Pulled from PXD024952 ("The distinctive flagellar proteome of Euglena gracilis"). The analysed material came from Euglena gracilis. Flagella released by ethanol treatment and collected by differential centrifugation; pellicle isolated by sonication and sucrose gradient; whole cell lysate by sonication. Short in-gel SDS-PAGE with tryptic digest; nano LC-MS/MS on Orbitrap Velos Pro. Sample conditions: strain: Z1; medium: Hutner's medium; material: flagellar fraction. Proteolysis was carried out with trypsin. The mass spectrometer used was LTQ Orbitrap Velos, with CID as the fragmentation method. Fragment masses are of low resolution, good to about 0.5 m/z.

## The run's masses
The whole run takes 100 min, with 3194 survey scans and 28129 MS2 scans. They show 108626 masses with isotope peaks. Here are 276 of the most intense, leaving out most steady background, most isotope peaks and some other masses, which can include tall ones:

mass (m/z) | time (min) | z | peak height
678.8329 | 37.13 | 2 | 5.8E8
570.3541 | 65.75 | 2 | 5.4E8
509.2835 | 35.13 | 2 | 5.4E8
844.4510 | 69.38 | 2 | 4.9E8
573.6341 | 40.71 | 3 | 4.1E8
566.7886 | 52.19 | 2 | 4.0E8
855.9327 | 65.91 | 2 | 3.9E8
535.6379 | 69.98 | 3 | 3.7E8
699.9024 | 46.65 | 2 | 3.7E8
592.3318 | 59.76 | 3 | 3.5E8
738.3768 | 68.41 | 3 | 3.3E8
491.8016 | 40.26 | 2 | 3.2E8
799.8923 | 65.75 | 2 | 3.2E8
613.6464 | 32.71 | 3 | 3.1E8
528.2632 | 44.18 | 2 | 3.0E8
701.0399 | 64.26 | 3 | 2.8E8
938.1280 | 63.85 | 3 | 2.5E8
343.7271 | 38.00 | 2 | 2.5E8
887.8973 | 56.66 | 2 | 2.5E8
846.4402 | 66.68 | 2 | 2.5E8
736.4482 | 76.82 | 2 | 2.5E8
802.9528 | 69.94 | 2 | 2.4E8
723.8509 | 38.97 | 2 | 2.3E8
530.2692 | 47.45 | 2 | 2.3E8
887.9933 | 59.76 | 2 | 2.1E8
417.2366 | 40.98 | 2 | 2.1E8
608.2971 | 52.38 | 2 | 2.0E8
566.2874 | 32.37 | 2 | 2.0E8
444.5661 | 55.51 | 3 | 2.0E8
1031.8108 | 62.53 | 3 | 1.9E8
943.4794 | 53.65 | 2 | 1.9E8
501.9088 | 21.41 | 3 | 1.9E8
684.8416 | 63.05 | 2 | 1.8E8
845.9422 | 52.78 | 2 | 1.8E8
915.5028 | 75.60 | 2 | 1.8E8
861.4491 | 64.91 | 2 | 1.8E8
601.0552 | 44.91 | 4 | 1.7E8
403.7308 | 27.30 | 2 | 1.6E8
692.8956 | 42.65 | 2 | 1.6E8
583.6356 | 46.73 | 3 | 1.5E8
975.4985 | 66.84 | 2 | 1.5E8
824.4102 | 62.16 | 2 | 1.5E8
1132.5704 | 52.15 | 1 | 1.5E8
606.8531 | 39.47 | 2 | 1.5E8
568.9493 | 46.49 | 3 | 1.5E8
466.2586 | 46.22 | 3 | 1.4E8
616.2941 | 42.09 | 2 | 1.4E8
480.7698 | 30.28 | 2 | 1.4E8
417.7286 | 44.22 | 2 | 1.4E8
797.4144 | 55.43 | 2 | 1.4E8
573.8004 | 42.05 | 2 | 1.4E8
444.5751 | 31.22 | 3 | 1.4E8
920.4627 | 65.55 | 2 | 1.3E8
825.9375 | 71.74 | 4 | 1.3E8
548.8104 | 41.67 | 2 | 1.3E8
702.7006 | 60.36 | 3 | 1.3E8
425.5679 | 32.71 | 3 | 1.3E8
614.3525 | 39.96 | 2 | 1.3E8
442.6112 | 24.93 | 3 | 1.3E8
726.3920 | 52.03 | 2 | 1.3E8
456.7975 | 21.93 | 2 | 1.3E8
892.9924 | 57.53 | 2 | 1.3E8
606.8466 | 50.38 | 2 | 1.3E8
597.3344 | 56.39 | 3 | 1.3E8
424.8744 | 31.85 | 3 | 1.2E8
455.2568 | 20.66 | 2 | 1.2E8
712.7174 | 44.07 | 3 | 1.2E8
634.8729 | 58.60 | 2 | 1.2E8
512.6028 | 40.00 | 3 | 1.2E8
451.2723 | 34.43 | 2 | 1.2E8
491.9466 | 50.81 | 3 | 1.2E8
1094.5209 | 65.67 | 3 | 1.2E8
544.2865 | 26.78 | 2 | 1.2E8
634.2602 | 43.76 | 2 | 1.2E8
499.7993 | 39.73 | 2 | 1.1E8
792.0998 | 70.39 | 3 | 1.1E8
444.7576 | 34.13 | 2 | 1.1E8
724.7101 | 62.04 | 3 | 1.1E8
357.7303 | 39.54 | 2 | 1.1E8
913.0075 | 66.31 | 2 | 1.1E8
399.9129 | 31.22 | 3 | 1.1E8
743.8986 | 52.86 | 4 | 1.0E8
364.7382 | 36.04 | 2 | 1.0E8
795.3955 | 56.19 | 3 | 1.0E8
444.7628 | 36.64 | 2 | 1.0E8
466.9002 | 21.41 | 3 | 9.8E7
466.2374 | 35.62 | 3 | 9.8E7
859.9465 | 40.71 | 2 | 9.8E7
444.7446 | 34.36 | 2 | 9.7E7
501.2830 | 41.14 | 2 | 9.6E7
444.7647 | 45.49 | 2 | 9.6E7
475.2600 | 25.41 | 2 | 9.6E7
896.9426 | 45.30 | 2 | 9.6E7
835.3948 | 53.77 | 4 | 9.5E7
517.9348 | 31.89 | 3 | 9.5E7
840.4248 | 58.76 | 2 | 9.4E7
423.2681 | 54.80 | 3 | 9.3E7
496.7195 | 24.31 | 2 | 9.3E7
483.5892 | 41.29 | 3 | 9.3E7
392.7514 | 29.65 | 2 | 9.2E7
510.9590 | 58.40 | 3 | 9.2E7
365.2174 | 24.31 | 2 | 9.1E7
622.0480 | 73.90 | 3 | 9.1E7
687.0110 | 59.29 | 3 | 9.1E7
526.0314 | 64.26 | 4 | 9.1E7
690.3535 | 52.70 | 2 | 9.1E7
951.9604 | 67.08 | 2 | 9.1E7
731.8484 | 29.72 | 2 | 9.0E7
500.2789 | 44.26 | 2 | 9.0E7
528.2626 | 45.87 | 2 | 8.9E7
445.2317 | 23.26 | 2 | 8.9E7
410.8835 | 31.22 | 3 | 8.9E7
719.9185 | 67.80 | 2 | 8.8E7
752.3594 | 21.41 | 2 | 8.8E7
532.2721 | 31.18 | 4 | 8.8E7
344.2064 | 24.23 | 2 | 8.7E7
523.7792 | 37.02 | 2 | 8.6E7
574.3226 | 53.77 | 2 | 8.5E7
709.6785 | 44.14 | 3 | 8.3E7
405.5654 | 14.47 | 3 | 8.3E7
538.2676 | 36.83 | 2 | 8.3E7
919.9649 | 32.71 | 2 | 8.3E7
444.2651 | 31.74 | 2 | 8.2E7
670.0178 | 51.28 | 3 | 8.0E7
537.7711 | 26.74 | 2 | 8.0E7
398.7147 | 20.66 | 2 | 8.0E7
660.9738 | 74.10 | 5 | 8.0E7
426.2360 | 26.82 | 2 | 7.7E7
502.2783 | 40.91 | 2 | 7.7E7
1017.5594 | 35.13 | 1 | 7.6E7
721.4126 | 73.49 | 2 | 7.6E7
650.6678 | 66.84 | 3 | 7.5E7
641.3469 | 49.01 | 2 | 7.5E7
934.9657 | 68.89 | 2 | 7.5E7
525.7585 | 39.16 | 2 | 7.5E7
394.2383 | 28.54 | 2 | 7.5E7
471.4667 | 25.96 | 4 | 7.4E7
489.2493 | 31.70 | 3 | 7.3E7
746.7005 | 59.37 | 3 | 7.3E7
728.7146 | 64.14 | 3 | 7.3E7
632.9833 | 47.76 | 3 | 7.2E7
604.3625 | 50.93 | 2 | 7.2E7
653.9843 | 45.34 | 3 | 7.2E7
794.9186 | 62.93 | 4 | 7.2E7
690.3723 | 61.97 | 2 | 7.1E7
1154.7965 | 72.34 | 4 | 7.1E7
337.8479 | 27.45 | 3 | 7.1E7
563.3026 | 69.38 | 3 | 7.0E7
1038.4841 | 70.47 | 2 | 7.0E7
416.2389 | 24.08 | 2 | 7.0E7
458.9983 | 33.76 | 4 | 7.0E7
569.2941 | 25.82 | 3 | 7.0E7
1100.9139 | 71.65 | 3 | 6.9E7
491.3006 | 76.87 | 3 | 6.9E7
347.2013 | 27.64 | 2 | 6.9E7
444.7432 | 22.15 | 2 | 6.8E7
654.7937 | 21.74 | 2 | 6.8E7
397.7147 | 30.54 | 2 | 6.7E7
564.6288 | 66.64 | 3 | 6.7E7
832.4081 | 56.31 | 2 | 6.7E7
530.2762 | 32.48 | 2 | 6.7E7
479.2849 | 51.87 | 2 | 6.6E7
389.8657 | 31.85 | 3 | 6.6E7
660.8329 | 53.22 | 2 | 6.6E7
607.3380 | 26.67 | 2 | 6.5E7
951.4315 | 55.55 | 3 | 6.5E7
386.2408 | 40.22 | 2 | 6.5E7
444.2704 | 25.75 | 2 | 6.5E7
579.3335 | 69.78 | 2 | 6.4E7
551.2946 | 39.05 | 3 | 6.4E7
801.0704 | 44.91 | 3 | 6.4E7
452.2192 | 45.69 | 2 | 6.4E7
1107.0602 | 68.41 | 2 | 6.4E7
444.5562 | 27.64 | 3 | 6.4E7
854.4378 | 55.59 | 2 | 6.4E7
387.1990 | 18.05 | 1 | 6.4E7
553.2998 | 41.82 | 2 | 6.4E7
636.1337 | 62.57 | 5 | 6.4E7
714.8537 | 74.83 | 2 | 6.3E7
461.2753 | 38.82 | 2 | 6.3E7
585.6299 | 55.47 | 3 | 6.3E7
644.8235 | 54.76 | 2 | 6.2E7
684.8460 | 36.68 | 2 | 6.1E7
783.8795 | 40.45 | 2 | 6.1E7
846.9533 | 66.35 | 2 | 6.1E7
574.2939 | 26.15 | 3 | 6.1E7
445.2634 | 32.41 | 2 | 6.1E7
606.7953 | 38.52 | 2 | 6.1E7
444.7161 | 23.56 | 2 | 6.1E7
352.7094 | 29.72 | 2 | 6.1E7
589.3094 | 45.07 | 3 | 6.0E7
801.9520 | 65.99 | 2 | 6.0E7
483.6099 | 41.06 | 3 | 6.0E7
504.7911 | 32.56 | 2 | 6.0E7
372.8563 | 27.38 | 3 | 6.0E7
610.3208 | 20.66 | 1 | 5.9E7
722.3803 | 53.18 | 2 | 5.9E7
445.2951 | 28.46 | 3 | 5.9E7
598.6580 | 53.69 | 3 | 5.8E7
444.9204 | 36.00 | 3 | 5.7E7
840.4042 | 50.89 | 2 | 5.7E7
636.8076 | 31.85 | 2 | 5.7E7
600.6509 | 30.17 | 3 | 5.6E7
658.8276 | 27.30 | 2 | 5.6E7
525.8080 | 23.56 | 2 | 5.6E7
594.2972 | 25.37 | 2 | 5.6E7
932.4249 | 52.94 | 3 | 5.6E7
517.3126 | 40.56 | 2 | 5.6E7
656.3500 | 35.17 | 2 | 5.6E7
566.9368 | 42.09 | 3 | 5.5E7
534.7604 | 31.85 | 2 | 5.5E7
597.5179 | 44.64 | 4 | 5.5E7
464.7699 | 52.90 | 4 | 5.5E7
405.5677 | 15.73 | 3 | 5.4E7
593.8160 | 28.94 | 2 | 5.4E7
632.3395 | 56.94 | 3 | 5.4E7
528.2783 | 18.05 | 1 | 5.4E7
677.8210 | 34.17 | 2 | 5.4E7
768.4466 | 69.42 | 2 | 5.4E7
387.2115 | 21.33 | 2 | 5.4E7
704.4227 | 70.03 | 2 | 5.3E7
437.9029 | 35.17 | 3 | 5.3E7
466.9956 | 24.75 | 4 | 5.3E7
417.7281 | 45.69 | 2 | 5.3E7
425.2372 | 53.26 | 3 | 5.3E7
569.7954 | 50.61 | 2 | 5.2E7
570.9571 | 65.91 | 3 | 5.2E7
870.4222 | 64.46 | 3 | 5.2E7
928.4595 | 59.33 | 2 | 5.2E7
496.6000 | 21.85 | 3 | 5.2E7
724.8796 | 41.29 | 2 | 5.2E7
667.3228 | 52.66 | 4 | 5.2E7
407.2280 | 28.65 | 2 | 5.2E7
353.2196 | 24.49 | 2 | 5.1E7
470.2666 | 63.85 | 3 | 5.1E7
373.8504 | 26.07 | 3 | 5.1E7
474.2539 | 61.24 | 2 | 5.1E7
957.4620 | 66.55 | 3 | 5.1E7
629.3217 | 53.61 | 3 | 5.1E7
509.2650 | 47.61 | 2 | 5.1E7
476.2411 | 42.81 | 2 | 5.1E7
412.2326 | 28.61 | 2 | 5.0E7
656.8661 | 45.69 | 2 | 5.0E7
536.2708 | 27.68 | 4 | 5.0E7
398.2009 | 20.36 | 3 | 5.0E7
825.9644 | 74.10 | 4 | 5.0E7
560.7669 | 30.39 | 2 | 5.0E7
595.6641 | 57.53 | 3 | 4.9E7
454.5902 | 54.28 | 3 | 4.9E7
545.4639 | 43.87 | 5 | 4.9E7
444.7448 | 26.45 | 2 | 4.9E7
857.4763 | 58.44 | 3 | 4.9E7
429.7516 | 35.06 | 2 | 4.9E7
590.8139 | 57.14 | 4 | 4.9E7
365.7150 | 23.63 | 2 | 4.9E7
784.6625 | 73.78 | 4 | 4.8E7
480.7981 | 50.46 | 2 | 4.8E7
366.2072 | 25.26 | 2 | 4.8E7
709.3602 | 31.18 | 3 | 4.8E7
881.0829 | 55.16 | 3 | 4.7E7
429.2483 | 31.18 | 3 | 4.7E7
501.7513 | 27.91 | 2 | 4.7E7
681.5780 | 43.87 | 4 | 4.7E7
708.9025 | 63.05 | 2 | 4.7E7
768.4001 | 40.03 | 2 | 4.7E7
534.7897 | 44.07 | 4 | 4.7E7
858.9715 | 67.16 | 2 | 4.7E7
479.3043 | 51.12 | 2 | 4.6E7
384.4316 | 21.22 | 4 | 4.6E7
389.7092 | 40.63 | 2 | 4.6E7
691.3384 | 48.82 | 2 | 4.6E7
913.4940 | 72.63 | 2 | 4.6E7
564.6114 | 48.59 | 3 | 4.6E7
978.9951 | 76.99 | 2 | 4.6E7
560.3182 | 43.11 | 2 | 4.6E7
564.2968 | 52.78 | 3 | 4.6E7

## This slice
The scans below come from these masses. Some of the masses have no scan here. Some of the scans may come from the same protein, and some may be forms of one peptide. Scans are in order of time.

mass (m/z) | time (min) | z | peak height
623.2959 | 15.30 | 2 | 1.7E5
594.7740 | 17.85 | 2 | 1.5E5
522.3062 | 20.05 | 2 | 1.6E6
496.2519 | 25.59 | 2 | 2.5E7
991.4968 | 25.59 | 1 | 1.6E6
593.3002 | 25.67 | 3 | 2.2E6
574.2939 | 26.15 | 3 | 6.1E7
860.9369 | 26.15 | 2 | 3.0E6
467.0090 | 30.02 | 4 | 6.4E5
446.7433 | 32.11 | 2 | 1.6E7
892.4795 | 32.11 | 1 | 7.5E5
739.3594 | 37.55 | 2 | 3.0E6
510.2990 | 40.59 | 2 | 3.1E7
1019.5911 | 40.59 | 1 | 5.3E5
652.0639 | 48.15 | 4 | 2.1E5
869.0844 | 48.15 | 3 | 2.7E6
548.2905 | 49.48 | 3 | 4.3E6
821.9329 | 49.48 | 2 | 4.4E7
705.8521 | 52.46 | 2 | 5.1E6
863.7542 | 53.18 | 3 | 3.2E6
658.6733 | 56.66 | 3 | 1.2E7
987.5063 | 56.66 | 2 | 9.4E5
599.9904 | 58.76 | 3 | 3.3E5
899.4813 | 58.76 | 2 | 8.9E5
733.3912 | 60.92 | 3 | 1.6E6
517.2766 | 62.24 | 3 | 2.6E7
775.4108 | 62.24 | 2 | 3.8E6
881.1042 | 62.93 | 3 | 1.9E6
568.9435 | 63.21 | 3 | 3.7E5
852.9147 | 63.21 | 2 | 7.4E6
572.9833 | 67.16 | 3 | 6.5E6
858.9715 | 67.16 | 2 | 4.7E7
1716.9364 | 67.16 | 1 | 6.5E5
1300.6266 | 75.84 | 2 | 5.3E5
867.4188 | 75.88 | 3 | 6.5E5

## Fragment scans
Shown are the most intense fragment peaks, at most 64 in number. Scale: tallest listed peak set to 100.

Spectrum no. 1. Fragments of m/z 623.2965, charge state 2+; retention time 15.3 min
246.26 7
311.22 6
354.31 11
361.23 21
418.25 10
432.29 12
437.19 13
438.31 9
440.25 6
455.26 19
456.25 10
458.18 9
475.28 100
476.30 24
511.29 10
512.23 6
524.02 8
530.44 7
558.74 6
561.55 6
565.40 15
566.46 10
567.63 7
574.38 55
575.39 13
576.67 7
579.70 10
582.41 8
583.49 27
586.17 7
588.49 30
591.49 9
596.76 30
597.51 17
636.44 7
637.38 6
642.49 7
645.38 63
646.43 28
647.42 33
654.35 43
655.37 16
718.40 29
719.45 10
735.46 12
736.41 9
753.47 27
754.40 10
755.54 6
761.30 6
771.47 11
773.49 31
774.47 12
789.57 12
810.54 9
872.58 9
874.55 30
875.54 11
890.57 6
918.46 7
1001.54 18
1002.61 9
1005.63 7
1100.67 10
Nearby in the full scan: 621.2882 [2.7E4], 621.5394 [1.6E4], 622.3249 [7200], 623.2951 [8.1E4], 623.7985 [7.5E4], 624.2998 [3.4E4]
Best candidate: EGGQTQAVNE(cam)R
Match probability: 75%
Next best: something else [25%]
Fragment annotation:
- y2, 361.23
- y3, 475.28
- y4, 574.38
- y5, 645.38
- y6, 773.49
- y7, 874.55
- y9++, 530.44
- y10++, 558.74
- b8, 771.47
- b5-H2O, 455.26
- b7-H2O, 654.35
- b8-H2O, 753.47
- y3 isotope, 476.30
- y4 isotope, 575.39
- y5 isotope, 646.43
- y6 isotope, 774.47
- y7 isotope, 875.54

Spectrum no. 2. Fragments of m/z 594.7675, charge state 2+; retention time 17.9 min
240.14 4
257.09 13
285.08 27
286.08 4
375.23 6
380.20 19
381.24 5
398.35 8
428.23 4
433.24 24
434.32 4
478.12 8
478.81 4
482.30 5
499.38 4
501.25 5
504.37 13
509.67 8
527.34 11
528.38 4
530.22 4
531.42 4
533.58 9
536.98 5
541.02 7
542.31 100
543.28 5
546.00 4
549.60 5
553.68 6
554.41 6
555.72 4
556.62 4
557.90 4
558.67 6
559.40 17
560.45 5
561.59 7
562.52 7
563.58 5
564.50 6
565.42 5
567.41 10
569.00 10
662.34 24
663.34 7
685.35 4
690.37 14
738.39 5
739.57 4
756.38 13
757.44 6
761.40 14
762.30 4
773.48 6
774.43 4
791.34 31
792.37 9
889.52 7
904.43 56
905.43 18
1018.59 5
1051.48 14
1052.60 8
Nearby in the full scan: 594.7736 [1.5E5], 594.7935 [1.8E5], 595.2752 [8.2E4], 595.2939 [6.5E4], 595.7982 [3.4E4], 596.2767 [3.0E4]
Best candidate: HFIEGGDSGNR
Match probability: 70%
Next best: something else [30%]
Fragment annotation:
- y4, 433.24
- y7, 662.34
- y8, 791.34
- y9, 904.43
- y10, 1051.48
- b2, 285.08
- b3, 398.35
- b4, 527.34
- b7, 756.38
- y5-H2O, 530.22
- b3-H2O, 380.20
- b7-H2O, 738.39
- a2, 257.09
- a4, 499.38
- y4 isotope, 434.32
- b4 isotope, 528.38
- y7 isotope, 663.34
- b7 isotope, 757.44
- y8 isotope, 792.37
- y9 isotope, 905.43
- y10 isotope, 1052.60

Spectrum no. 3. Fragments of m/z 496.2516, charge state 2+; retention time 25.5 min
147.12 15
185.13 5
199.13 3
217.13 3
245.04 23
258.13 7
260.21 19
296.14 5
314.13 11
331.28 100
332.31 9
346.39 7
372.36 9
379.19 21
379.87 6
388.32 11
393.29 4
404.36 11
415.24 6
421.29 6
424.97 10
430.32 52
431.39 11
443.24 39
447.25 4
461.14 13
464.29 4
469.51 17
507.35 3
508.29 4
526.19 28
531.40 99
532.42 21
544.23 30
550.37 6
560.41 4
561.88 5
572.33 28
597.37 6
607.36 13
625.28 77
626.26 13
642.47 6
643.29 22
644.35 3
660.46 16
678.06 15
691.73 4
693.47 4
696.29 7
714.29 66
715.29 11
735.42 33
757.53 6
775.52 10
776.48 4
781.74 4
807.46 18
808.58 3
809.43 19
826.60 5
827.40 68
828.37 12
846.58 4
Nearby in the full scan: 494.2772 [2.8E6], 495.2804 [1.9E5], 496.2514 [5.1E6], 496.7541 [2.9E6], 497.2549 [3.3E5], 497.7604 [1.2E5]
Best candidate: ESDETVAIK
Match probability: 99%
Next best: none
Fragment annotation:
- y1, 147.12
- y2, 260.21
- y3, 331.28
- y4, 430.32
- y5, 531.40
- y6, 660.46
- y7, 775.52
- y7++, 388.32
- b2, 217.13
- b4, 461.14
- y6-H2O, 642.47
- b2-H2O, 199.13
- b3-H2O, 314.13
- b4-H2O, 443.24
- b5-H2O, 544.23
- b6-H2O, 643.29
- b7-H2O, 714.29
- b8-H2O, 827.40
- y4 isotope, 431.39
- y5 isotope, 532.42
- b6-H2O isotope, 644.35
- b7-H2O isotope, 715.29
- y7 isotope, 776.48
- b8-H2O isotope, 828.37

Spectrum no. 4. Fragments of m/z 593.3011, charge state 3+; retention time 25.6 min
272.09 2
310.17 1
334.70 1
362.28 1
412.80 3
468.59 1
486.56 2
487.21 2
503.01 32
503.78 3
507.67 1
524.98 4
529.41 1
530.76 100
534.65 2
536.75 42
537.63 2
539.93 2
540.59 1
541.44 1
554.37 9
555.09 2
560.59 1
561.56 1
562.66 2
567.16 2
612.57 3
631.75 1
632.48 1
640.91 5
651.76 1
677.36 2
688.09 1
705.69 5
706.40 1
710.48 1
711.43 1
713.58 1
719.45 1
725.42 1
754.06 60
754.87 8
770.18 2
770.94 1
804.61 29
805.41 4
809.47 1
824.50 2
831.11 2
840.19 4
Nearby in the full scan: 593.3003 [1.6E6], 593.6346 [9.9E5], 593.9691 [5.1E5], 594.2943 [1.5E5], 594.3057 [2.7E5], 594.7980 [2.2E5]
Best candidate: unknown

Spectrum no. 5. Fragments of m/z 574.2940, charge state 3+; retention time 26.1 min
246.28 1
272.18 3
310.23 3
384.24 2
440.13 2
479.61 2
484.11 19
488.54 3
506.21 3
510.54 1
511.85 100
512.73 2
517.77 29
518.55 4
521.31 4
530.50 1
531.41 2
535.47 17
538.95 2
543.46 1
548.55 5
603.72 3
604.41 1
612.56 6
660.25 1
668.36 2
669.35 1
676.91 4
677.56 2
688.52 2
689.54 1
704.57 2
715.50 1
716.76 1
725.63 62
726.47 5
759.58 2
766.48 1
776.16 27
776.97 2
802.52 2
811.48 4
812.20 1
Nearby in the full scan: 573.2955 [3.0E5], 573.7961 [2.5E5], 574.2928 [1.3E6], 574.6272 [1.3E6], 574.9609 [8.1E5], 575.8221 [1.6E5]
Best candidate: VATPEQAQEVHEQVR
Match probability: 99%
Next best: none
Fragment annotation:
- y5, 668.36
- y9++, 548.55
- y10++, 612.56
- y11++, 676.91
- y12++, 725.63
- y12+++, 484.11
- y13++, 776.16
- y13+++, 517.77
- y14++, 811.48
- b3, 272.18
- y13-H2O+++, 511.85
- y14-H2O+++, 535.47
- y5 isotope, 669.35

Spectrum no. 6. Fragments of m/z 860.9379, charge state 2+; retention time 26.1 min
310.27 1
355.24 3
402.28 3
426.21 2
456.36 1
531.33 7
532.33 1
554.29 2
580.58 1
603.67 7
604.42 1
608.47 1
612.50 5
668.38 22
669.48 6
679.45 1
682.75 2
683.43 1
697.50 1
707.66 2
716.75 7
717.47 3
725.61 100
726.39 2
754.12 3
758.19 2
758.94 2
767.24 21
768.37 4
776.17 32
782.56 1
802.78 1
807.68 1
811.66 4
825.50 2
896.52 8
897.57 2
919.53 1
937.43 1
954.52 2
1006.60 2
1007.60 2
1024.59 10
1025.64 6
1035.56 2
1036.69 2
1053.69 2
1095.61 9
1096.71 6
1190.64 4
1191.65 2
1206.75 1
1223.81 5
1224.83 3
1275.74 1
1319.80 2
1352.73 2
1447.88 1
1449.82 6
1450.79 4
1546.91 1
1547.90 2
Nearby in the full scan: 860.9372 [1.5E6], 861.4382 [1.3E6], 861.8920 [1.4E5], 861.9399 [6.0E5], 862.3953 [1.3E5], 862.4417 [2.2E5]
Same neutral mass as scan 5, at another charge and at about the same time. Recurring here: scan 5's y5, y10++, y12++, y13++ and y14++.
Best candidate: VATPEQAQEVHEQVR
Match probability: 99%
Next best: none
Fragment annotation:
- y3, 402.28
- y4, 531.33
- y5, 668.38
- y7, 896.52
- y8, 1024.59
- y9, 1095.61
- y10, 1223.81
- y10++, 612.50
- y12, 1449.82
- y12++, 725.61
- y13++, 776.17
- y14++, 811.66
- b8, 825.50
- b9, 954.52
- b10, 1053.69
- b11, 1190.64
- b12, 1319.80
- b10-H2O, 1035.56
- y13-H2O++ or y6, 767.24
- y4 isotope, 532.33
- y7 isotope, 897.57
- b10-H2O isotope, 1036.69
- y9 isotope, 1096.71
- b11 isotope, 1191.65
- y10 isotope, 1224.83
- y12 isotope, 1450.79

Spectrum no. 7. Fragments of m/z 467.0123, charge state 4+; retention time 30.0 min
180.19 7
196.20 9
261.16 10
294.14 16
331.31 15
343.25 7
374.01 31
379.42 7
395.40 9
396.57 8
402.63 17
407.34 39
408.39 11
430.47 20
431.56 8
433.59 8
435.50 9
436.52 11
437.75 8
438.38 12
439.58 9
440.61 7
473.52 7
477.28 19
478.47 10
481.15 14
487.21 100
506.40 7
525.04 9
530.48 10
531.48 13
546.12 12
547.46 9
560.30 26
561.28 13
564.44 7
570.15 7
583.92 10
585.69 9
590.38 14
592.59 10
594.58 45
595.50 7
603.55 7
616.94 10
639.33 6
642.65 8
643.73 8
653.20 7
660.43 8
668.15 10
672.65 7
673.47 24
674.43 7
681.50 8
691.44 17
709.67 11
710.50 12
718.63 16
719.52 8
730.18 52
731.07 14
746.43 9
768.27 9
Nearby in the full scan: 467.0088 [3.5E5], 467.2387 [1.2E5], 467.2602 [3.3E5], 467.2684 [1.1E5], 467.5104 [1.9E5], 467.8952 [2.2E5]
Compared with scan 3, this peptide measures about 873.53 Da heavier. Recurring here: scan 3's y3, y4, y5 and y6.
Best candidate: RHLPELKESDETVAIK
Match probability: 99%
Next best: none
Fragment annotation:
- y3, 331.31
- y4, 430.47
- y5, 531.48
- y6, 660.43
- y10++, 560.30
- y11++, 616.94
- y12++, 681.50
- y13++, 730.18
- y13+++, 487.21
- b2, 294.14
- b3, 407.34
- b6, 746.43
- b9++, 546.12
- b10++, 603.55
- b11++, 668.15
- b12++, 718.63
- b13++, 768.27
- b10-H2O++, 594.58
- a3, 379.42
- b6++ or y10+++, 374.01
- b3 isotope, 408.39
- y4 isotope, 431.56

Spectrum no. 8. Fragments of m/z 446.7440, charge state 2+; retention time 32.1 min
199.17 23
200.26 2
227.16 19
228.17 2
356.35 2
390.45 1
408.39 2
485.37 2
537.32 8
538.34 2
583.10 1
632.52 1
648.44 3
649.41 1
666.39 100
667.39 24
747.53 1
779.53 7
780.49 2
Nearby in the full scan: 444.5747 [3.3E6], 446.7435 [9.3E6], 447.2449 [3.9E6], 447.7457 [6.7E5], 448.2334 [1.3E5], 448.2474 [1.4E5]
Best candidate: IIEEFNK
Match probability: 99%
Next best: none
Fragment annotation:
- y3, 408.39
- y4, 537.32
- y5, 666.39
- y6, 779.53
- b2, 227.16
- b3, 356.35
- b4, 485.37
- b5, 632.52
- y5-H2O, 648.44
- a2, 199.17
- y4 isotope, 538.34
- y5 isotope, 667.39
- y6 isotope, 780.49

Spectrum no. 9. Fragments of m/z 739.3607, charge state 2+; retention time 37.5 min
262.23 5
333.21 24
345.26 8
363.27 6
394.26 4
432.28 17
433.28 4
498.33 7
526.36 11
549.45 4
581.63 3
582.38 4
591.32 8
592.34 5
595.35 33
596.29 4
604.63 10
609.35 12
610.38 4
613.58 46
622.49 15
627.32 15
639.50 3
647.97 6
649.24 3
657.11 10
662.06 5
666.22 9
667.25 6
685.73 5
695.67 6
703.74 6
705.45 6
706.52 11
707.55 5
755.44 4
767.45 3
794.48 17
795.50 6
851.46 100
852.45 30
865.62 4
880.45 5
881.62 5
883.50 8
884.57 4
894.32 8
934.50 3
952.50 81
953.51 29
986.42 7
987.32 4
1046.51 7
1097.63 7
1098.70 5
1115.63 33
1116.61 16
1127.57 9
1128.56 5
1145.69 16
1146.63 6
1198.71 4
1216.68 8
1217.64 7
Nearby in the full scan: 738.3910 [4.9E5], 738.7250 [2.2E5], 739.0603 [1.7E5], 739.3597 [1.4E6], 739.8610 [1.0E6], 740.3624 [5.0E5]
Best candidate: FSQYTGAQYVASR
Match probability: 99%
Next best: none
Fragment annotation:
- y2, 262.23
- y3, 333.21
- y4, 432.28
- y5, 595.35
- y7, 794.48
- y8, 851.46
- y9, 952.50
- y10, 1115.63
- y11++, 622.49
- b3, 363.27
- b4, 526.36
- b5, 627.32
- b7, 755.44
- b8, 883.50
- b9, 1046.51
- b10, 1145.69
- b11, 1216.68
- y6-H2O, 705.45
- y9-H2O, 934.50
- y10-H2O, 1097.63
- y11-H2O++, 613.58
- y12-H2O++, 657.11
- b3-H2O, 345.26
- b5-H2O, 609.35
- b10-H2O, 1127.57
- b11-H2O, 1198.71
- a4, 498.33
- y12++ or b6-H2O, 666.22
- y4 isotope, 433.28
- y5 isotope, 596.29
- y7 isotope, 795.50
- y8 isotope, 852.45
- b8 isotope, 884.57
- y9 isotope, 953.51
- y10-H2O isotope, 1098.70
- y10 isotope, 1116.61
- b10 isotope, 1146.63

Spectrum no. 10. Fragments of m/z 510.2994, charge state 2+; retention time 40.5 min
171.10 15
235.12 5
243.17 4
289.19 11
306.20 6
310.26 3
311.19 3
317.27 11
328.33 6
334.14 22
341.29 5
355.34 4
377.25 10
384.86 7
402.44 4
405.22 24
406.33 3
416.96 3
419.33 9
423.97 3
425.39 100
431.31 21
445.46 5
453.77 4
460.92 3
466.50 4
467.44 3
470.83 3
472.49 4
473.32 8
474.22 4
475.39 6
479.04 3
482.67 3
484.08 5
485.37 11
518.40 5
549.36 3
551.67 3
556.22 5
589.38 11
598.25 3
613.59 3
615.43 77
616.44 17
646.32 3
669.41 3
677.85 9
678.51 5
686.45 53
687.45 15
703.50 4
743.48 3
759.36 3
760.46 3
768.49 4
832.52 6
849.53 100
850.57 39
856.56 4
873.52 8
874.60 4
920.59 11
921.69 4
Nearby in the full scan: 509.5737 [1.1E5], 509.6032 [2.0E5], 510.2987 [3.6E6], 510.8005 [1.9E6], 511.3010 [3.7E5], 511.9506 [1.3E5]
Best candidate: VAYALANGLK
Match probability: 99%
Next best: none
Fragment annotation:
- y3, 317.27
- y4, 431.31
- y6, 615.43
- y7, 686.45
- y8, 849.53
- y8++, 425.39
- y9, 920.59
- b2, 171.10
- b3, 334.14
- b4, 405.22
- b5, 518.40
- b6, 589.38
- b7, 703.50
- b8, 760.46
- b9, 873.52
- y2-NH3, 243.17
- y5-NH3, 485.37
- y7-NH3, 669.41
- y8-NH3, 832.52
- b8-NH3, 743.48
- b9-NH3, 856.56
- a3, 306.20
- a4, 377.25
- b4 isotope, 406.33
- y6 isotope, 616.44
- y7 isotope, 687.45
- y8 isotope, 850.57
- b9 isotope, 874.60
- y9 isotope, 921.69

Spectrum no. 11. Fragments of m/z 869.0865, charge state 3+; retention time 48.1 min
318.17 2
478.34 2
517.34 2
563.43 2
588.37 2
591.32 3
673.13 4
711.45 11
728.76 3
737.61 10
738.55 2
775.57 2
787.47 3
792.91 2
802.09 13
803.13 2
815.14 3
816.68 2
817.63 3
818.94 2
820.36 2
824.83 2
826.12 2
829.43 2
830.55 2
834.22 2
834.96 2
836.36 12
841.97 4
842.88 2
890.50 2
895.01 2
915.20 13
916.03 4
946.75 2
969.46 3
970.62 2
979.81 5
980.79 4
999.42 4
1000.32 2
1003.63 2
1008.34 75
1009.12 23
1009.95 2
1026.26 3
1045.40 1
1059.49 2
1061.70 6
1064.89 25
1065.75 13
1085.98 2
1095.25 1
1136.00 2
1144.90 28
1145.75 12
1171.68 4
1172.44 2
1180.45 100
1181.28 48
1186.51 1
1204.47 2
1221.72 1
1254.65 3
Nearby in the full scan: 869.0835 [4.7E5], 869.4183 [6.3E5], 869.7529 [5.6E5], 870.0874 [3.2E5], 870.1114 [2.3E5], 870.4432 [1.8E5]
Best candidate: VM(ox)AC(cam)IGELLEEREGGQTQAVNER
Match probability: 99%
Next best: none
Fragment annotation:
- y4, 517.34
- y5, 588.37
- y10, 1059.49
- y12++, 673.13
- y13++, 737.61
- y14++, 802.09
- y16++, 915.20
- y17++, 979.81
- y18++, 1008.34
- y19++, 1064.89
- y20++, 1144.90
- y21++, 1180.45
- y22+++, 836.36
- b5, 591.32

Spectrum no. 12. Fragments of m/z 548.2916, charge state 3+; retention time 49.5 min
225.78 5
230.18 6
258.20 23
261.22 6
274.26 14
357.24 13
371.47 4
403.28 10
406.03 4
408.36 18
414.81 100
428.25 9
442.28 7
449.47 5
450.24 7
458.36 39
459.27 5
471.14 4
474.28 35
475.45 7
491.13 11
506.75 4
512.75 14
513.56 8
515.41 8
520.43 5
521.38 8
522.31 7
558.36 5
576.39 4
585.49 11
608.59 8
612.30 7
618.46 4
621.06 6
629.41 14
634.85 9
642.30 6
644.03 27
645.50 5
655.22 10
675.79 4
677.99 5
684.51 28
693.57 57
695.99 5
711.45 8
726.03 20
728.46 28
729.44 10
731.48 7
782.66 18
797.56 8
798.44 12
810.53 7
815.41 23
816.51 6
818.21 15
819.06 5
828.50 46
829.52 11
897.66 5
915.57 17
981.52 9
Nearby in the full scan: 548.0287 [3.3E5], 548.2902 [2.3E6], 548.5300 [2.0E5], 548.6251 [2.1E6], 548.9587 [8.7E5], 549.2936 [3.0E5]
Best candidate: AWVASNVSPSVAAEVR
Match probability: 99%
Next best: none
Fragment annotation:
- y2, 274.26
- y3, 403.28
- y4, 474.28
- y7, 731.48
- y8, 828.50
- y8++, 414.81
- y9, 915.57
- y9++, 458.36
- y12++, 608.59
- y13++, 644.03
- y14++, 693.57
- b2, 258.20
- b3, 357.24
- b4, 428.25
- b5, 515.41
- b6, 629.41
- b7, 728.46
- b8, 815.41
- b8++, 408.36
- b12++, 585.49
- b13++, 621.06
- y8-H2O, 810.53
- y13-H2O++, 634.85
- y14-H2O++, 684.51
- b7-NH3, 711.45
- b8-NH3, 798.44
- b10-H2O, 981.52
- b12-H2O++, 576.39
- b15-H2O++, 726.03
- a2, 230.18
- y4 isotope, 475.45
- b7 isotope, 729.44
- b8 isotope, 816.51
- y8 isotope, 829.52

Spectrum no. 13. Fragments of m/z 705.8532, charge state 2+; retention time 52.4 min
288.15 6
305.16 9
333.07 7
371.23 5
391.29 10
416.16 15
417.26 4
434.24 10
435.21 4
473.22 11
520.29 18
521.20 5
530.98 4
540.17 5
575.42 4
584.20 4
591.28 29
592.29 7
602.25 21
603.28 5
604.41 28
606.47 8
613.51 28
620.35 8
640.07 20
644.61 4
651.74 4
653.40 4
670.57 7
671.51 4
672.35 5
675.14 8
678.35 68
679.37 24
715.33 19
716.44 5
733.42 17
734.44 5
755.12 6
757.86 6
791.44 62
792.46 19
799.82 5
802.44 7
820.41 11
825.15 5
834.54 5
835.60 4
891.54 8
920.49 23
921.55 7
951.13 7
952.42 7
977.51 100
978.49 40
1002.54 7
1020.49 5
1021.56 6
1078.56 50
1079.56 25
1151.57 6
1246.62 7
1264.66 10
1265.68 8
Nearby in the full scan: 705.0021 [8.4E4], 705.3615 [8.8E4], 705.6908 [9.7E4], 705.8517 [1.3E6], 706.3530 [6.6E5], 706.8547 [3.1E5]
Best candidate: GGAFTGEISAEMIK
Match probability: 99%
Next best: none
Fragment annotation:
- y3, 391.29
- y4, 520.29
- y5, 591.28
- y6, 678.35
- y7, 791.44
- y8, 920.49
- y9, 977.51
- y10, 1078.56
- y11++, 613.51
- b4, 333.07
- b5, 434.24
- b7, 620.35
- b8, 733.42
- b9, 820.41
- b10, 891.54
- b11, 1020.49
- b12, 1151.57
- b13, 1264.66
- y11-H2O++, 604.41
- y12-H2O++, 640.07
- b5-H2O, 416.16
- b6-H2O, 473.22
- b7-H2O, 602.25
- b8-H2O, 715.33
- b9-H2O, 802.44
- b11-H2O, 1002.54
- b13-H2O, 1246.62
- a4, 305.16
- b5-H2O isotope, 417.26
- b5 isotope, 435.21
- y4 isotope, 521.20
- b7-H2O isotope, 603.28
- y6 isotope, 679.37
- b8-H2O isotope, 716.44
- b8 isotope, 734.44
- y7 isotope, 792.46
- y8 isotope, 921.55
- y9 isotope, 978.49
- y10 isotope, 1079.56
- b13 isotope, 1265.68

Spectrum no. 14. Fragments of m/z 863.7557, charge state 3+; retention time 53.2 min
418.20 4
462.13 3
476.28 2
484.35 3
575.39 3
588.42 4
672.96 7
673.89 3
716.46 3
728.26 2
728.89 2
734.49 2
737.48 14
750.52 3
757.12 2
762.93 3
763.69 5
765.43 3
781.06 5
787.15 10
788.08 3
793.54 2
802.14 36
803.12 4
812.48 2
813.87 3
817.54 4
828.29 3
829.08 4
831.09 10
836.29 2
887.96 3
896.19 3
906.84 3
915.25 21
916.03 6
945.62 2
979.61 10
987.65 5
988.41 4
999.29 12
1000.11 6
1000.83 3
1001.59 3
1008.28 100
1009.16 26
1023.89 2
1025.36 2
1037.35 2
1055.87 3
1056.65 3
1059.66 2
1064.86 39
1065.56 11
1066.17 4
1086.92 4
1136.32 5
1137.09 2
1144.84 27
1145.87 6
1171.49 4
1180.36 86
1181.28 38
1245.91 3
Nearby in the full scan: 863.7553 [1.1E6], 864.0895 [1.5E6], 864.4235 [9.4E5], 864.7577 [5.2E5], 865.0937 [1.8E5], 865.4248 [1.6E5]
Compared with scan 11, this peptide measures about 15.99 Da lighter. The peaks in common include scan 11's y13++, y14++, y16++, y17++, y18++, y19++, y20++ and y21++. Moved by the same mass, divided by the ion's charge: that scan's b5 to 575.39, y22+++ to 831.09.
Best candidate: VMAC(cam)IGELLEEREGGQTQAVNER
Match probability: 99%
Next best: none
Fragment annotation:
- y3, 418.20
- y5, 588.42
- y6, 716.46
- y7, 817.54
- y8, 945.62
- y10, 1059.66
- y12++, 672.96
- y13++, 737.48
- y14++, 802.14
- y16++, 915.25
- y17++, 979.61
- y18++, 1008.28
- y19++, 1064.86
- y20++, 1144.84
- y21++, 1180.36
- y21+++, 787.15
- y22+++, 831.09
- b4, 462.13
- b5, 575.39
- b9, 987.65
- b18++, 1001.59
- y18-H2O++, 999.29

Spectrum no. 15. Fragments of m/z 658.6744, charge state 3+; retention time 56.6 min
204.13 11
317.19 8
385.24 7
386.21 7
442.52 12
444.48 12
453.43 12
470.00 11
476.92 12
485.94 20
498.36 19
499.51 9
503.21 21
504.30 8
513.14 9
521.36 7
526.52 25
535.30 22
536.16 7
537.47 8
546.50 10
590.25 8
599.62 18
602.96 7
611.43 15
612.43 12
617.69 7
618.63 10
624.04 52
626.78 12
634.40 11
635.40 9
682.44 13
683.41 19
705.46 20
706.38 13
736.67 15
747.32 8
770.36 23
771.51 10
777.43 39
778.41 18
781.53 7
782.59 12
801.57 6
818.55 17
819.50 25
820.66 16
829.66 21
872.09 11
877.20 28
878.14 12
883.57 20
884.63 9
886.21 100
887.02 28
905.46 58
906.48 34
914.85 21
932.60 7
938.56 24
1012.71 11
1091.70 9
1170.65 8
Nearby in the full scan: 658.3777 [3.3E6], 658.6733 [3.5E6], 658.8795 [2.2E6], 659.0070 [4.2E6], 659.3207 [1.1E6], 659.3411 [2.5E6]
Best candidate: LRQDWALSVQNC(cam)WIGK
Match probability: 99%
Next best: none
Fragment annotation:
- y2, 204.13
- y3, 317.19
- y6, 777.43
- y7, 905.46
- y7++, 453.43
- y9, 1091.70
- y9++, 546.50
- y10++, 602.96
- b4, 513.14
- b6, 770.36
- b7, 883.57
- b7++, 442.52
- b8++, 485.94
- b9++, 535.30
- b10++, 599.62
- b12++, 736.67
- b13++, 829.66
- b14++, 886.21
- b15++, 914.85
- b5-NH3, 682.44
- b8-H2O++, 476.92
- b9-H2O++, 526.52
- b10-H2O++, 590.25
- b14-H2O++, 877.20
- y4 or y8++, 503.21
- b6 isotope, 771.51
- y6 isotope, 778.41
- b7 isotope, 884.63
- y7 isotope, 906.48

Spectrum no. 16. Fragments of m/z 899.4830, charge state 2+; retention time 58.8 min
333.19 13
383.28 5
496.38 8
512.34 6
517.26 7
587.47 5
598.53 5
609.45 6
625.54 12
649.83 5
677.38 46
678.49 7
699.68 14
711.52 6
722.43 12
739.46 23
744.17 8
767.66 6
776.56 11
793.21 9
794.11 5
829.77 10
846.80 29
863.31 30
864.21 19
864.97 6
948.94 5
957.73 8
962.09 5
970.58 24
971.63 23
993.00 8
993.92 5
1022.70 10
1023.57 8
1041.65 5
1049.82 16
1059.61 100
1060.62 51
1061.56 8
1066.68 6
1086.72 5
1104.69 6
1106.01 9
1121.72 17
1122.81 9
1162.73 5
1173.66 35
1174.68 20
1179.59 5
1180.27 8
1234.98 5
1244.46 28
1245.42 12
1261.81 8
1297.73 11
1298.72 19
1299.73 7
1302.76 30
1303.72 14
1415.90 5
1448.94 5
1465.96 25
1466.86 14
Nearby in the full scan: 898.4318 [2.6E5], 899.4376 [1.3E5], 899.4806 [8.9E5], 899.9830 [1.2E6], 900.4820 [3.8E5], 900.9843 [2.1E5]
Best candidate: VLVAIENPADVC(cam)AISAR
Match probability: 99%
Next best: none
Fragment annotation:
- y3, 333.19
- y5, 517.26
- y6, 677.38
- y7, 776.56
- y10, 1059.61
- y11, 1173.66
- y11++, 587.47
- y12, 1302.76
- y13, 1415.90
- y14++, 744.17
- b4, 383.28
- b5, 496.38
- b6, 625.54
- b7, 739.46
- b10, 1022.70
- b11, 1121.72
- b14, 1465.96
- y10-H2O, 1041.65
- b7-NH3, 722.43
- b11-NH3, 1104.69
- b14-NH3, 1448.94
- a7, 711.52
- y6 isotope, 678.49
- b10 isotope, 1023.57
- y10 isotope, 1060.62
- b11 isotope, 1122.81
- y11 isotope, 1174.68
- y12 isotope, 1303.72
- b14 isotope, 1466.86

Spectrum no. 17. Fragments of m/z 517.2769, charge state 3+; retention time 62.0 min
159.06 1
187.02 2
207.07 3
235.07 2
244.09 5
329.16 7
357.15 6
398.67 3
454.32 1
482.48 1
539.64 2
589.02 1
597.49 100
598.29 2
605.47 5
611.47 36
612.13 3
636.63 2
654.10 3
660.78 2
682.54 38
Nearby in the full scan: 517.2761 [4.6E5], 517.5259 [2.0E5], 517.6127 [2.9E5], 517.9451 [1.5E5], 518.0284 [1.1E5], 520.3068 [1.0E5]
Best candidate: DAGIPWVILGHSER
Match probability: 90%
Next best: none
Fragment annotation:
- y10++, 597.49
- y10+++, 398.67
- y11++, 654.10
- y12++, 682.54
- b2, 187.02
- b3, 244.09
- b4, 357.15
- a4, 329.16

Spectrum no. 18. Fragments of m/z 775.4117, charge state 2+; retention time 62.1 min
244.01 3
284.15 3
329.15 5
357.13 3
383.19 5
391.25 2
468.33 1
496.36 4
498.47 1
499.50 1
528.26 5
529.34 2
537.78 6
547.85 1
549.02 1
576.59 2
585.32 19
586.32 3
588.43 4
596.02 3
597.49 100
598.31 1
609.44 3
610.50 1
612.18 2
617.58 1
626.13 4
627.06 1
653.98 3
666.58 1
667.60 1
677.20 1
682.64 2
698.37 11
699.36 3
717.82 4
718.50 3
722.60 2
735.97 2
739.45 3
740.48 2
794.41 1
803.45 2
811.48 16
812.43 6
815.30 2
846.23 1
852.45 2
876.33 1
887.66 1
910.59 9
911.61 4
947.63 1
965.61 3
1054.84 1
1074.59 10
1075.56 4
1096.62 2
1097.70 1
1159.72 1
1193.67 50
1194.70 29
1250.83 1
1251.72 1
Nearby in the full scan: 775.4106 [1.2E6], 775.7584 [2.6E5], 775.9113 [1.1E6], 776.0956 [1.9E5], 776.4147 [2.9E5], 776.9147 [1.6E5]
Same neutral mass as scan 17, at another charge and at about the same time. The peaks in common include that scan's b3, b4, y10++, y11++ and y12++.
Best candidate: DAGIPWVILGHSER
Match probability: 99%
Next best: none
Fragment annotation:
- y3, 391.25
- y4, 528.26
- y5, 585.32
- y6, 698.37
- y7, 811.48
- y8, 910.59
- y9, 1096.62
- y10, 1193.67
- y10++, 597.49
- y11++, 653.98
- y12++, 682.64
- y13++, 717.82
- b3, 244.01
- b4, 357.13
- b7, 739.45
- b8, 852.45
- b9, 965.61
- y10-H2O++, 588.43
- a4, 329.15
- y4 isotope, 529.34
- y5 isotope, 586.32
- y6 isotope, 699.36
- y7 isotope, 812.43
- y8 isotope, 911.61
- y9 isotope, 1097.70
- y10 isotope, 1194.70

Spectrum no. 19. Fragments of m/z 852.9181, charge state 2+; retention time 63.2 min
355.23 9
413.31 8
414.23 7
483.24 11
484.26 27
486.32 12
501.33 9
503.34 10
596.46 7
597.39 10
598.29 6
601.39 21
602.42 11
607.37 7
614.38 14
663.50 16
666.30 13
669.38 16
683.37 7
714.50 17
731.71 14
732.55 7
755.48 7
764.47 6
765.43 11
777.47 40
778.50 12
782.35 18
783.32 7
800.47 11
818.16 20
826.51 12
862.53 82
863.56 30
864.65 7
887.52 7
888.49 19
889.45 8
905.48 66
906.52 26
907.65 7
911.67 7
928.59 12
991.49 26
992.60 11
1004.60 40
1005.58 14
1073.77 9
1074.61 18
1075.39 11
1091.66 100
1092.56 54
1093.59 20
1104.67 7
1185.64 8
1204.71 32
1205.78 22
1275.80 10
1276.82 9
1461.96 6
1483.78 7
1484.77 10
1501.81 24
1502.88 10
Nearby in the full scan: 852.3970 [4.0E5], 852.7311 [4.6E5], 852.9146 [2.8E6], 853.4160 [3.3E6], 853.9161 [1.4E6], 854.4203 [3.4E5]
Against scan 15, this peptide measures about 269.18 Da lighter. Shared peaks include that scan's y6, y7 and y9. Shifted by that mass: that scan's b6 to 501.33 (b4 here), b7 to 614.38 (b5 here).
Best candidate: QDWALSVQNC(cam)WIGK
Match probability: 99%
Next best: none
Fragment annotation:
- y4, 503.34
- y5, 663.50
- y6, 777.47
- y7, 905.48
- y8, 1004.60
- y9, 1091.66
- y10, 1204.71
- y11, 1275.80
- y12, 1461.96
- y12++, 731.71
- b4, 501.33
- b5, 614.38
- b7, 800.47
- b8, 928.59
- b12, 1501.81
- y4-NH3, 486.32
- y7-H2O, 887.52
- y7-NH3, 888.49
- y9-NH3, 1074.61
- b3-NH3, 413.31
- b4-H2O, 483.24
- b4-NH3, 484.26
- b5-H2O, 596.46
- b5-NH3, 597.39
- b6-H2O, 683.37
- b10-NH3, 1185.64
- b12-H2O, 1483.78
- b12-NH3, 1484.77
- y6 isotope, 778.50
- y7-NH3 isotope, 889.45
- y7 isotope, 906.52
- y8 isotope, 1005.58
- y9 isotope, 1092.56
- y10 isotope, 1205.78
- y11 isotope, 1276.82
- b12 isotope, 1502.88

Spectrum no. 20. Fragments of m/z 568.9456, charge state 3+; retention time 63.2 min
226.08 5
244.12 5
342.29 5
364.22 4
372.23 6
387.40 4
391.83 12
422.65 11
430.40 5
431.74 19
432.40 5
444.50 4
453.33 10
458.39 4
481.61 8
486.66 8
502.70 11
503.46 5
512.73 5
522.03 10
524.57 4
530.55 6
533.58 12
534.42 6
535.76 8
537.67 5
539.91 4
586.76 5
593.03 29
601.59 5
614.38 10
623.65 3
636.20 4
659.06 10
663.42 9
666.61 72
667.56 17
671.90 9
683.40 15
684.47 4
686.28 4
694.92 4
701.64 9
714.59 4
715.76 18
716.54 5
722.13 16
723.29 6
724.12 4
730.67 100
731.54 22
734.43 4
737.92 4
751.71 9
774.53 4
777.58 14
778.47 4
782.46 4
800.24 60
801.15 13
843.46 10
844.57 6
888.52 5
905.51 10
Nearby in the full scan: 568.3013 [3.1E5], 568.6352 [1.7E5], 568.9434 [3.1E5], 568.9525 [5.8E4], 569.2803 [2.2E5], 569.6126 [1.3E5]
Same neutral mass as scan 19, at another charge and at about the same time. The peaks in common include scan 19's b5, y5, y6 and y7.
Best candidate: QDWALSVQNC(cam)WIGK
Match probability: 99%
Next best: none
Fragment annotation:
- y5, 663.42
- y6, 777.58
- y7, 905.51
- y7++, 453.33
- y8++, 502.70
- b2, 244.12
- b3, 430.40
- b5, 614.38
- b9++, 522.03
- b11++, 694.92
- b12++, 751.71
- y7-NH3, 888.52
- b6-H2O, 683.40
- b7-H2O, 782.46
- b7-H2O++, 391.83
- b10-H2O++, 593.03
- y6 isotope, 778.47

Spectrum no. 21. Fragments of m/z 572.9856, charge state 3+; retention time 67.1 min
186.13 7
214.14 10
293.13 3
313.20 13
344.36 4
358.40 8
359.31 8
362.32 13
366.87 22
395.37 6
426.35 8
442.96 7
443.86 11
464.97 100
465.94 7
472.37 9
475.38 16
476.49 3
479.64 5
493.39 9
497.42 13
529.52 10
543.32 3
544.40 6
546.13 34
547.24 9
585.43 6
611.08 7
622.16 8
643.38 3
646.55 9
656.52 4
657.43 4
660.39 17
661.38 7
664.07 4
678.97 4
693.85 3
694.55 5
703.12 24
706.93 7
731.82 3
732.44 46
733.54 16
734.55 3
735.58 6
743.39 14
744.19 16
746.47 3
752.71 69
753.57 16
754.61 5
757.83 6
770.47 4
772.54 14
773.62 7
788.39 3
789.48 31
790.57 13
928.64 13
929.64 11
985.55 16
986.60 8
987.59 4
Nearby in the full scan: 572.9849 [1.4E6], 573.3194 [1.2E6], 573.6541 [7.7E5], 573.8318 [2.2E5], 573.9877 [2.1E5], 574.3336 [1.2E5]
Best candidate: NVVIAYEPVWAIGTGK
Match probability: 99%
Next best: none
Fragment annotation:
- y4, 362.32
- y5, 475.38
- y7, 732.44
- y7++, 366.87
- y9, 928.64
- y9++, 464.97
- y10++, 529.52
- y11++, 611.08
- y12++, 646.55
- y13++, 703.12
- y14++, 752.71
- b2, 214.14
- b3, 313.20
- b4, 426.35
- b5, 497.42
- b6, 660.39
- b7, 789.48
- b8++, 443.86
- b9, 985.55
- b9++, 493.39
- b11++, 622.16
- b13++, 706.93
- y14-H2O++, 743.39
- b6-NH3, 643.38
- y5 isotope, 476.49
- b6 isotope, 661.38
- y7 isotope, 733.54
- b7 isotope, 790.57
- b9 isotope, 986.60

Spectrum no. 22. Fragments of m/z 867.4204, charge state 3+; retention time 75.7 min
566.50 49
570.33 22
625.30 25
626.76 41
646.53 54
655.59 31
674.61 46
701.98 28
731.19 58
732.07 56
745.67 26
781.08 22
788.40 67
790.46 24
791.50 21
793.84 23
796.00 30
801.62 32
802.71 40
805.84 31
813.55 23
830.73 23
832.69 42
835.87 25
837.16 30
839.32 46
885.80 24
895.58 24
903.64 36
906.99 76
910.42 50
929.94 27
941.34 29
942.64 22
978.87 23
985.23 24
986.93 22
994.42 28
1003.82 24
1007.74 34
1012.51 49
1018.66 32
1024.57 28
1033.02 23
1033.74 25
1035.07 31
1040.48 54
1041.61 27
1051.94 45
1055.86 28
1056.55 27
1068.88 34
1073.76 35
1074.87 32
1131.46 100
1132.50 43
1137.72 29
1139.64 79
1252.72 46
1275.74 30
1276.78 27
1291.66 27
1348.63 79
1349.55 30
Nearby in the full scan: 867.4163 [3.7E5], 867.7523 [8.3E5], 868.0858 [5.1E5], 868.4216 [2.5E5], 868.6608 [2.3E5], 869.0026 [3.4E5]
Best candidate: GPSVADADVEVVIGC(cam)PFVYADYTR
Match probability: 90%
Next best: none
Fragment annotation:
- y5, 625.30
- y6, 788.40
- y9, 1131.46
- y9++, 566.50
- y10, 1291.66
- y11, 1348.63
- y12++, 731.19
- y13++, 781.08
- y14++, 830.73
- b10, 941.34
- b11, 1040.48
- b12, 1139.64
- b13, 1252.72
- b13++, 626.76
- b14++, 655.59
- b18++, 906.99
- b12++ or a7, 570.33
- b14-H2O++ or y10++, 646.53
- b11 isotope, 1041.61
- y9 isotope, 1132.50
- y11 isotope, 1349.55

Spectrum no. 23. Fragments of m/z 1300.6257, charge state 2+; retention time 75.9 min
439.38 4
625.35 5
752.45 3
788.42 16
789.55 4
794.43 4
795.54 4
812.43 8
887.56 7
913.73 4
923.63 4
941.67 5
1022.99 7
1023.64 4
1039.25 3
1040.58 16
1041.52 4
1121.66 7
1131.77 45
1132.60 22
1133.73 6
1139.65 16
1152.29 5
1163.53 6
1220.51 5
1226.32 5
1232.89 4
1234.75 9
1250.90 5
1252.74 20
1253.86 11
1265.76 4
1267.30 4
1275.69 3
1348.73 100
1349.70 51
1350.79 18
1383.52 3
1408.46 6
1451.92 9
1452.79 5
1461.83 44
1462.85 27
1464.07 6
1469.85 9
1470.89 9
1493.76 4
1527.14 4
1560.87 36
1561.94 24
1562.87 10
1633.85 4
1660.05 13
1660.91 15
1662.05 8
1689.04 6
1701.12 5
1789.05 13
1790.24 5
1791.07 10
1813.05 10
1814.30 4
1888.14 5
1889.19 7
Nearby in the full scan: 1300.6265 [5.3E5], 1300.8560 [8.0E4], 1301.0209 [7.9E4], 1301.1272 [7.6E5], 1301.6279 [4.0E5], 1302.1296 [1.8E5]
Same neutral mass as scan 22, at another charge and at about the same time. Shared peaks include scan 22's b10, b11, b12, b13, y5, y6, y9 and y11.
Best candidate: GPSVADADVEVVIGC(cam)PFVYADYTR
Match probability: 90%
Next best: none
Fragment annotation:
- y3, 439.38
- y5, 625.35
- y6, 788.42
- y7, 887.56
- y9, 1131.77
- y11, 1348.73
- y12, 1461.83
- y13, 1560.87
- y14, 1660.05
- y15, 1789.05
- y16, 1888.14
- b9, 812.43
- b10, 941.67
- b11, 1040.58
- b12, 1139.65
- b13, 1252.74
- b15, 1469.85
- b18, 1813.05
- b9-H2O, 794.43
- b10-H2O, 923.63
- b12-H2O, 1121.66
- b13-H2O, 1234.75
- b15-H2O, 1451.92
- y6 isotope, 789.55
- b11 isotope, 1041.52
- y9 isotope, 1132.60
- b13 isotope, 1253.86
- y11 isotope, 1349.70
- y12 isotope, 1462.85
- b15 isotope, 1470.89
- y13 isotope, 1561.94
- y14 isotope, 1660.91
- y15 isotope, 1790.24

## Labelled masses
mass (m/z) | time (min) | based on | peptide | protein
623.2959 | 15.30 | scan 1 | EGGQTQAVNE(cam)R (uncertain) | Triosephosphate isomerase (Q6VEG6), if the peptide is right
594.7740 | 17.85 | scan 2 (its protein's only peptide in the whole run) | HFIEGGDSGNR (uncertain) | 60S large subunit ribosomal protein uL30 (A0A7L5NWJ9), if the peptide is right (rests on one peptide)
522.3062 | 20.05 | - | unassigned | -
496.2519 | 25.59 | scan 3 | ESDETVAIK | Triosephosphate isomerase (Q6VEG6)
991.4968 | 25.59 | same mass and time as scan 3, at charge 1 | ESDETVAIK | Triosephosphate isomerase (Q6VEG6)
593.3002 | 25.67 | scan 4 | unassigned | -
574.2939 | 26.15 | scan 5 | VATPEQAQEVHEQVR | Triosephosphate isomerase (Q6VEG6)
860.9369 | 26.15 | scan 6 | VATPEQAQEVHEQVR | Triosephosphate isomerase (Q6VEG6)
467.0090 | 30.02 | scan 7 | RHLPELKESDETVAIK | Triosephosphate isomerase (Q6VEG6)
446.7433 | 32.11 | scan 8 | IIEEFNK | Triosephosphate isomerase (Q6VEG6)
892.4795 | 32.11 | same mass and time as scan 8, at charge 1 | IIEEFNK | Triosephosphate isomerase (Q6VEG6)
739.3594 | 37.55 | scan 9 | FSQYTGAQYVASR | Small ribosomal subunit protein uS2 (A0A7L5NSZ5)
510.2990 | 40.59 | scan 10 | VAYALANGLK | Triosephosphate isomerase (Q6VEG6)
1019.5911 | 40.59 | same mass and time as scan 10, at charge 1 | VAYALANGLK | Triosephosphate isomerase (Q6VEG6)
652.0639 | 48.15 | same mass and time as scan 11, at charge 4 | VM(ox)AC(cam)IGELLEEREGGQTQAVNER | Triosephosphate isomerase (Q6VEG6)
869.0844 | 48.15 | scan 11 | VM(ox)AC(cam)IGELLEEREGGQTQAVNER | Triosephosphate isomerase (Q6VEG6)
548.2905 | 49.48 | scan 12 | AWVASNVSPSVAAEVR | Triosephosphate isomerase (Q6VEG6)
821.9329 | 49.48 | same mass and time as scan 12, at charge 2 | AWVASNVSPSVAAEVR | Triosephosphate isomerase (Q6VEG6)
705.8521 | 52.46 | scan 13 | GGAFTGEISAEMIK | Triosephosphate isomerase (Q6VEG6)
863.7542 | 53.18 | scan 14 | VMAC(cam)IGELLEEREGGQTQAVNER | Triosephosphate isomerase (Q6VEG6)
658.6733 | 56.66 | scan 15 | LRQDWALSVQNC(cam)WIGK | Triosephosphate isomerase (Q6VEG6)
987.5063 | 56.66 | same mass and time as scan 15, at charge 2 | LRQDWALSVQNC(cam)WIGK | Triosephosphate isomerase (Q6VEG6)
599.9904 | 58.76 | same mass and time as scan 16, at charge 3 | VLVAIENPADVC(cam)AISAR | Small ribosomal subunit protein uS2 (A0A7L5NSZ5)
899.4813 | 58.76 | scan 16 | VLVAIENPADVC(cam)AISAR | Small ribosomal subunit protein uS2 (A0A7L5NSZ5)
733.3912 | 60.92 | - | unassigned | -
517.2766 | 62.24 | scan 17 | DAGIPWVILGHSER | Triosephosphate isomerase (Q6VEG6)
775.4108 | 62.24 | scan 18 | DAGIPWVILGHSER | Triosephosphate isomerase (Q6VEG6)
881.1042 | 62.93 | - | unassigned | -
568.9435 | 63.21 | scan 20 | QDWALSVQNC(cam)WIGK | Triosephosphate isomerase (Q6VEG6)
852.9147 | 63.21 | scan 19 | QDWALSVQNC(cam)WIGK | Triosephosphate isomerase (Q6VEG6)
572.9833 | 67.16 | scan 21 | NVVIAYEPVWAIGTGK | Triosephosphate isomerase (Q6VEG6)
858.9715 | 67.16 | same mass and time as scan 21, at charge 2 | NVVIAYEPVWAIGTGK | Triosephosphate isomerase (Q6VEG6)
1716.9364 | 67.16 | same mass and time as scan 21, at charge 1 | NVVIAYEPVWAIGTGK | Triosephosphate isomerase (Q6VEG6)
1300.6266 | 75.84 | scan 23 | GPSVADADVEVVIGC(cam)PFVYADYTR | Triosephosphate isomerase (Q6VEG6)
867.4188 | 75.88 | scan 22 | GPSVADADVEVVIGC(cam)PFVYADYTR | Triosephosphate isomerase (Q6VEG6)

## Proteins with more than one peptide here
- Scans 3, 5, 6, 7, 8, 10, 11, 12, 13, 14, 15, 17, 18, 19, 20, 21, 22 and 23: 13 peptides of Triosephosphate isomerase (Q6VEG6, Euglena gracilis). These scans cover residues 23-53, 56-148 and 164-210 of its 255 residues. Scan 1 may belong here too.
- Scans 9 and 16: 2 peptides of Small ribosomal subunit protein uS2 (A0A7L5NSZ5, Euglena gracilis). These scans cover residues 64-80 and 90-102 of its 261 residues.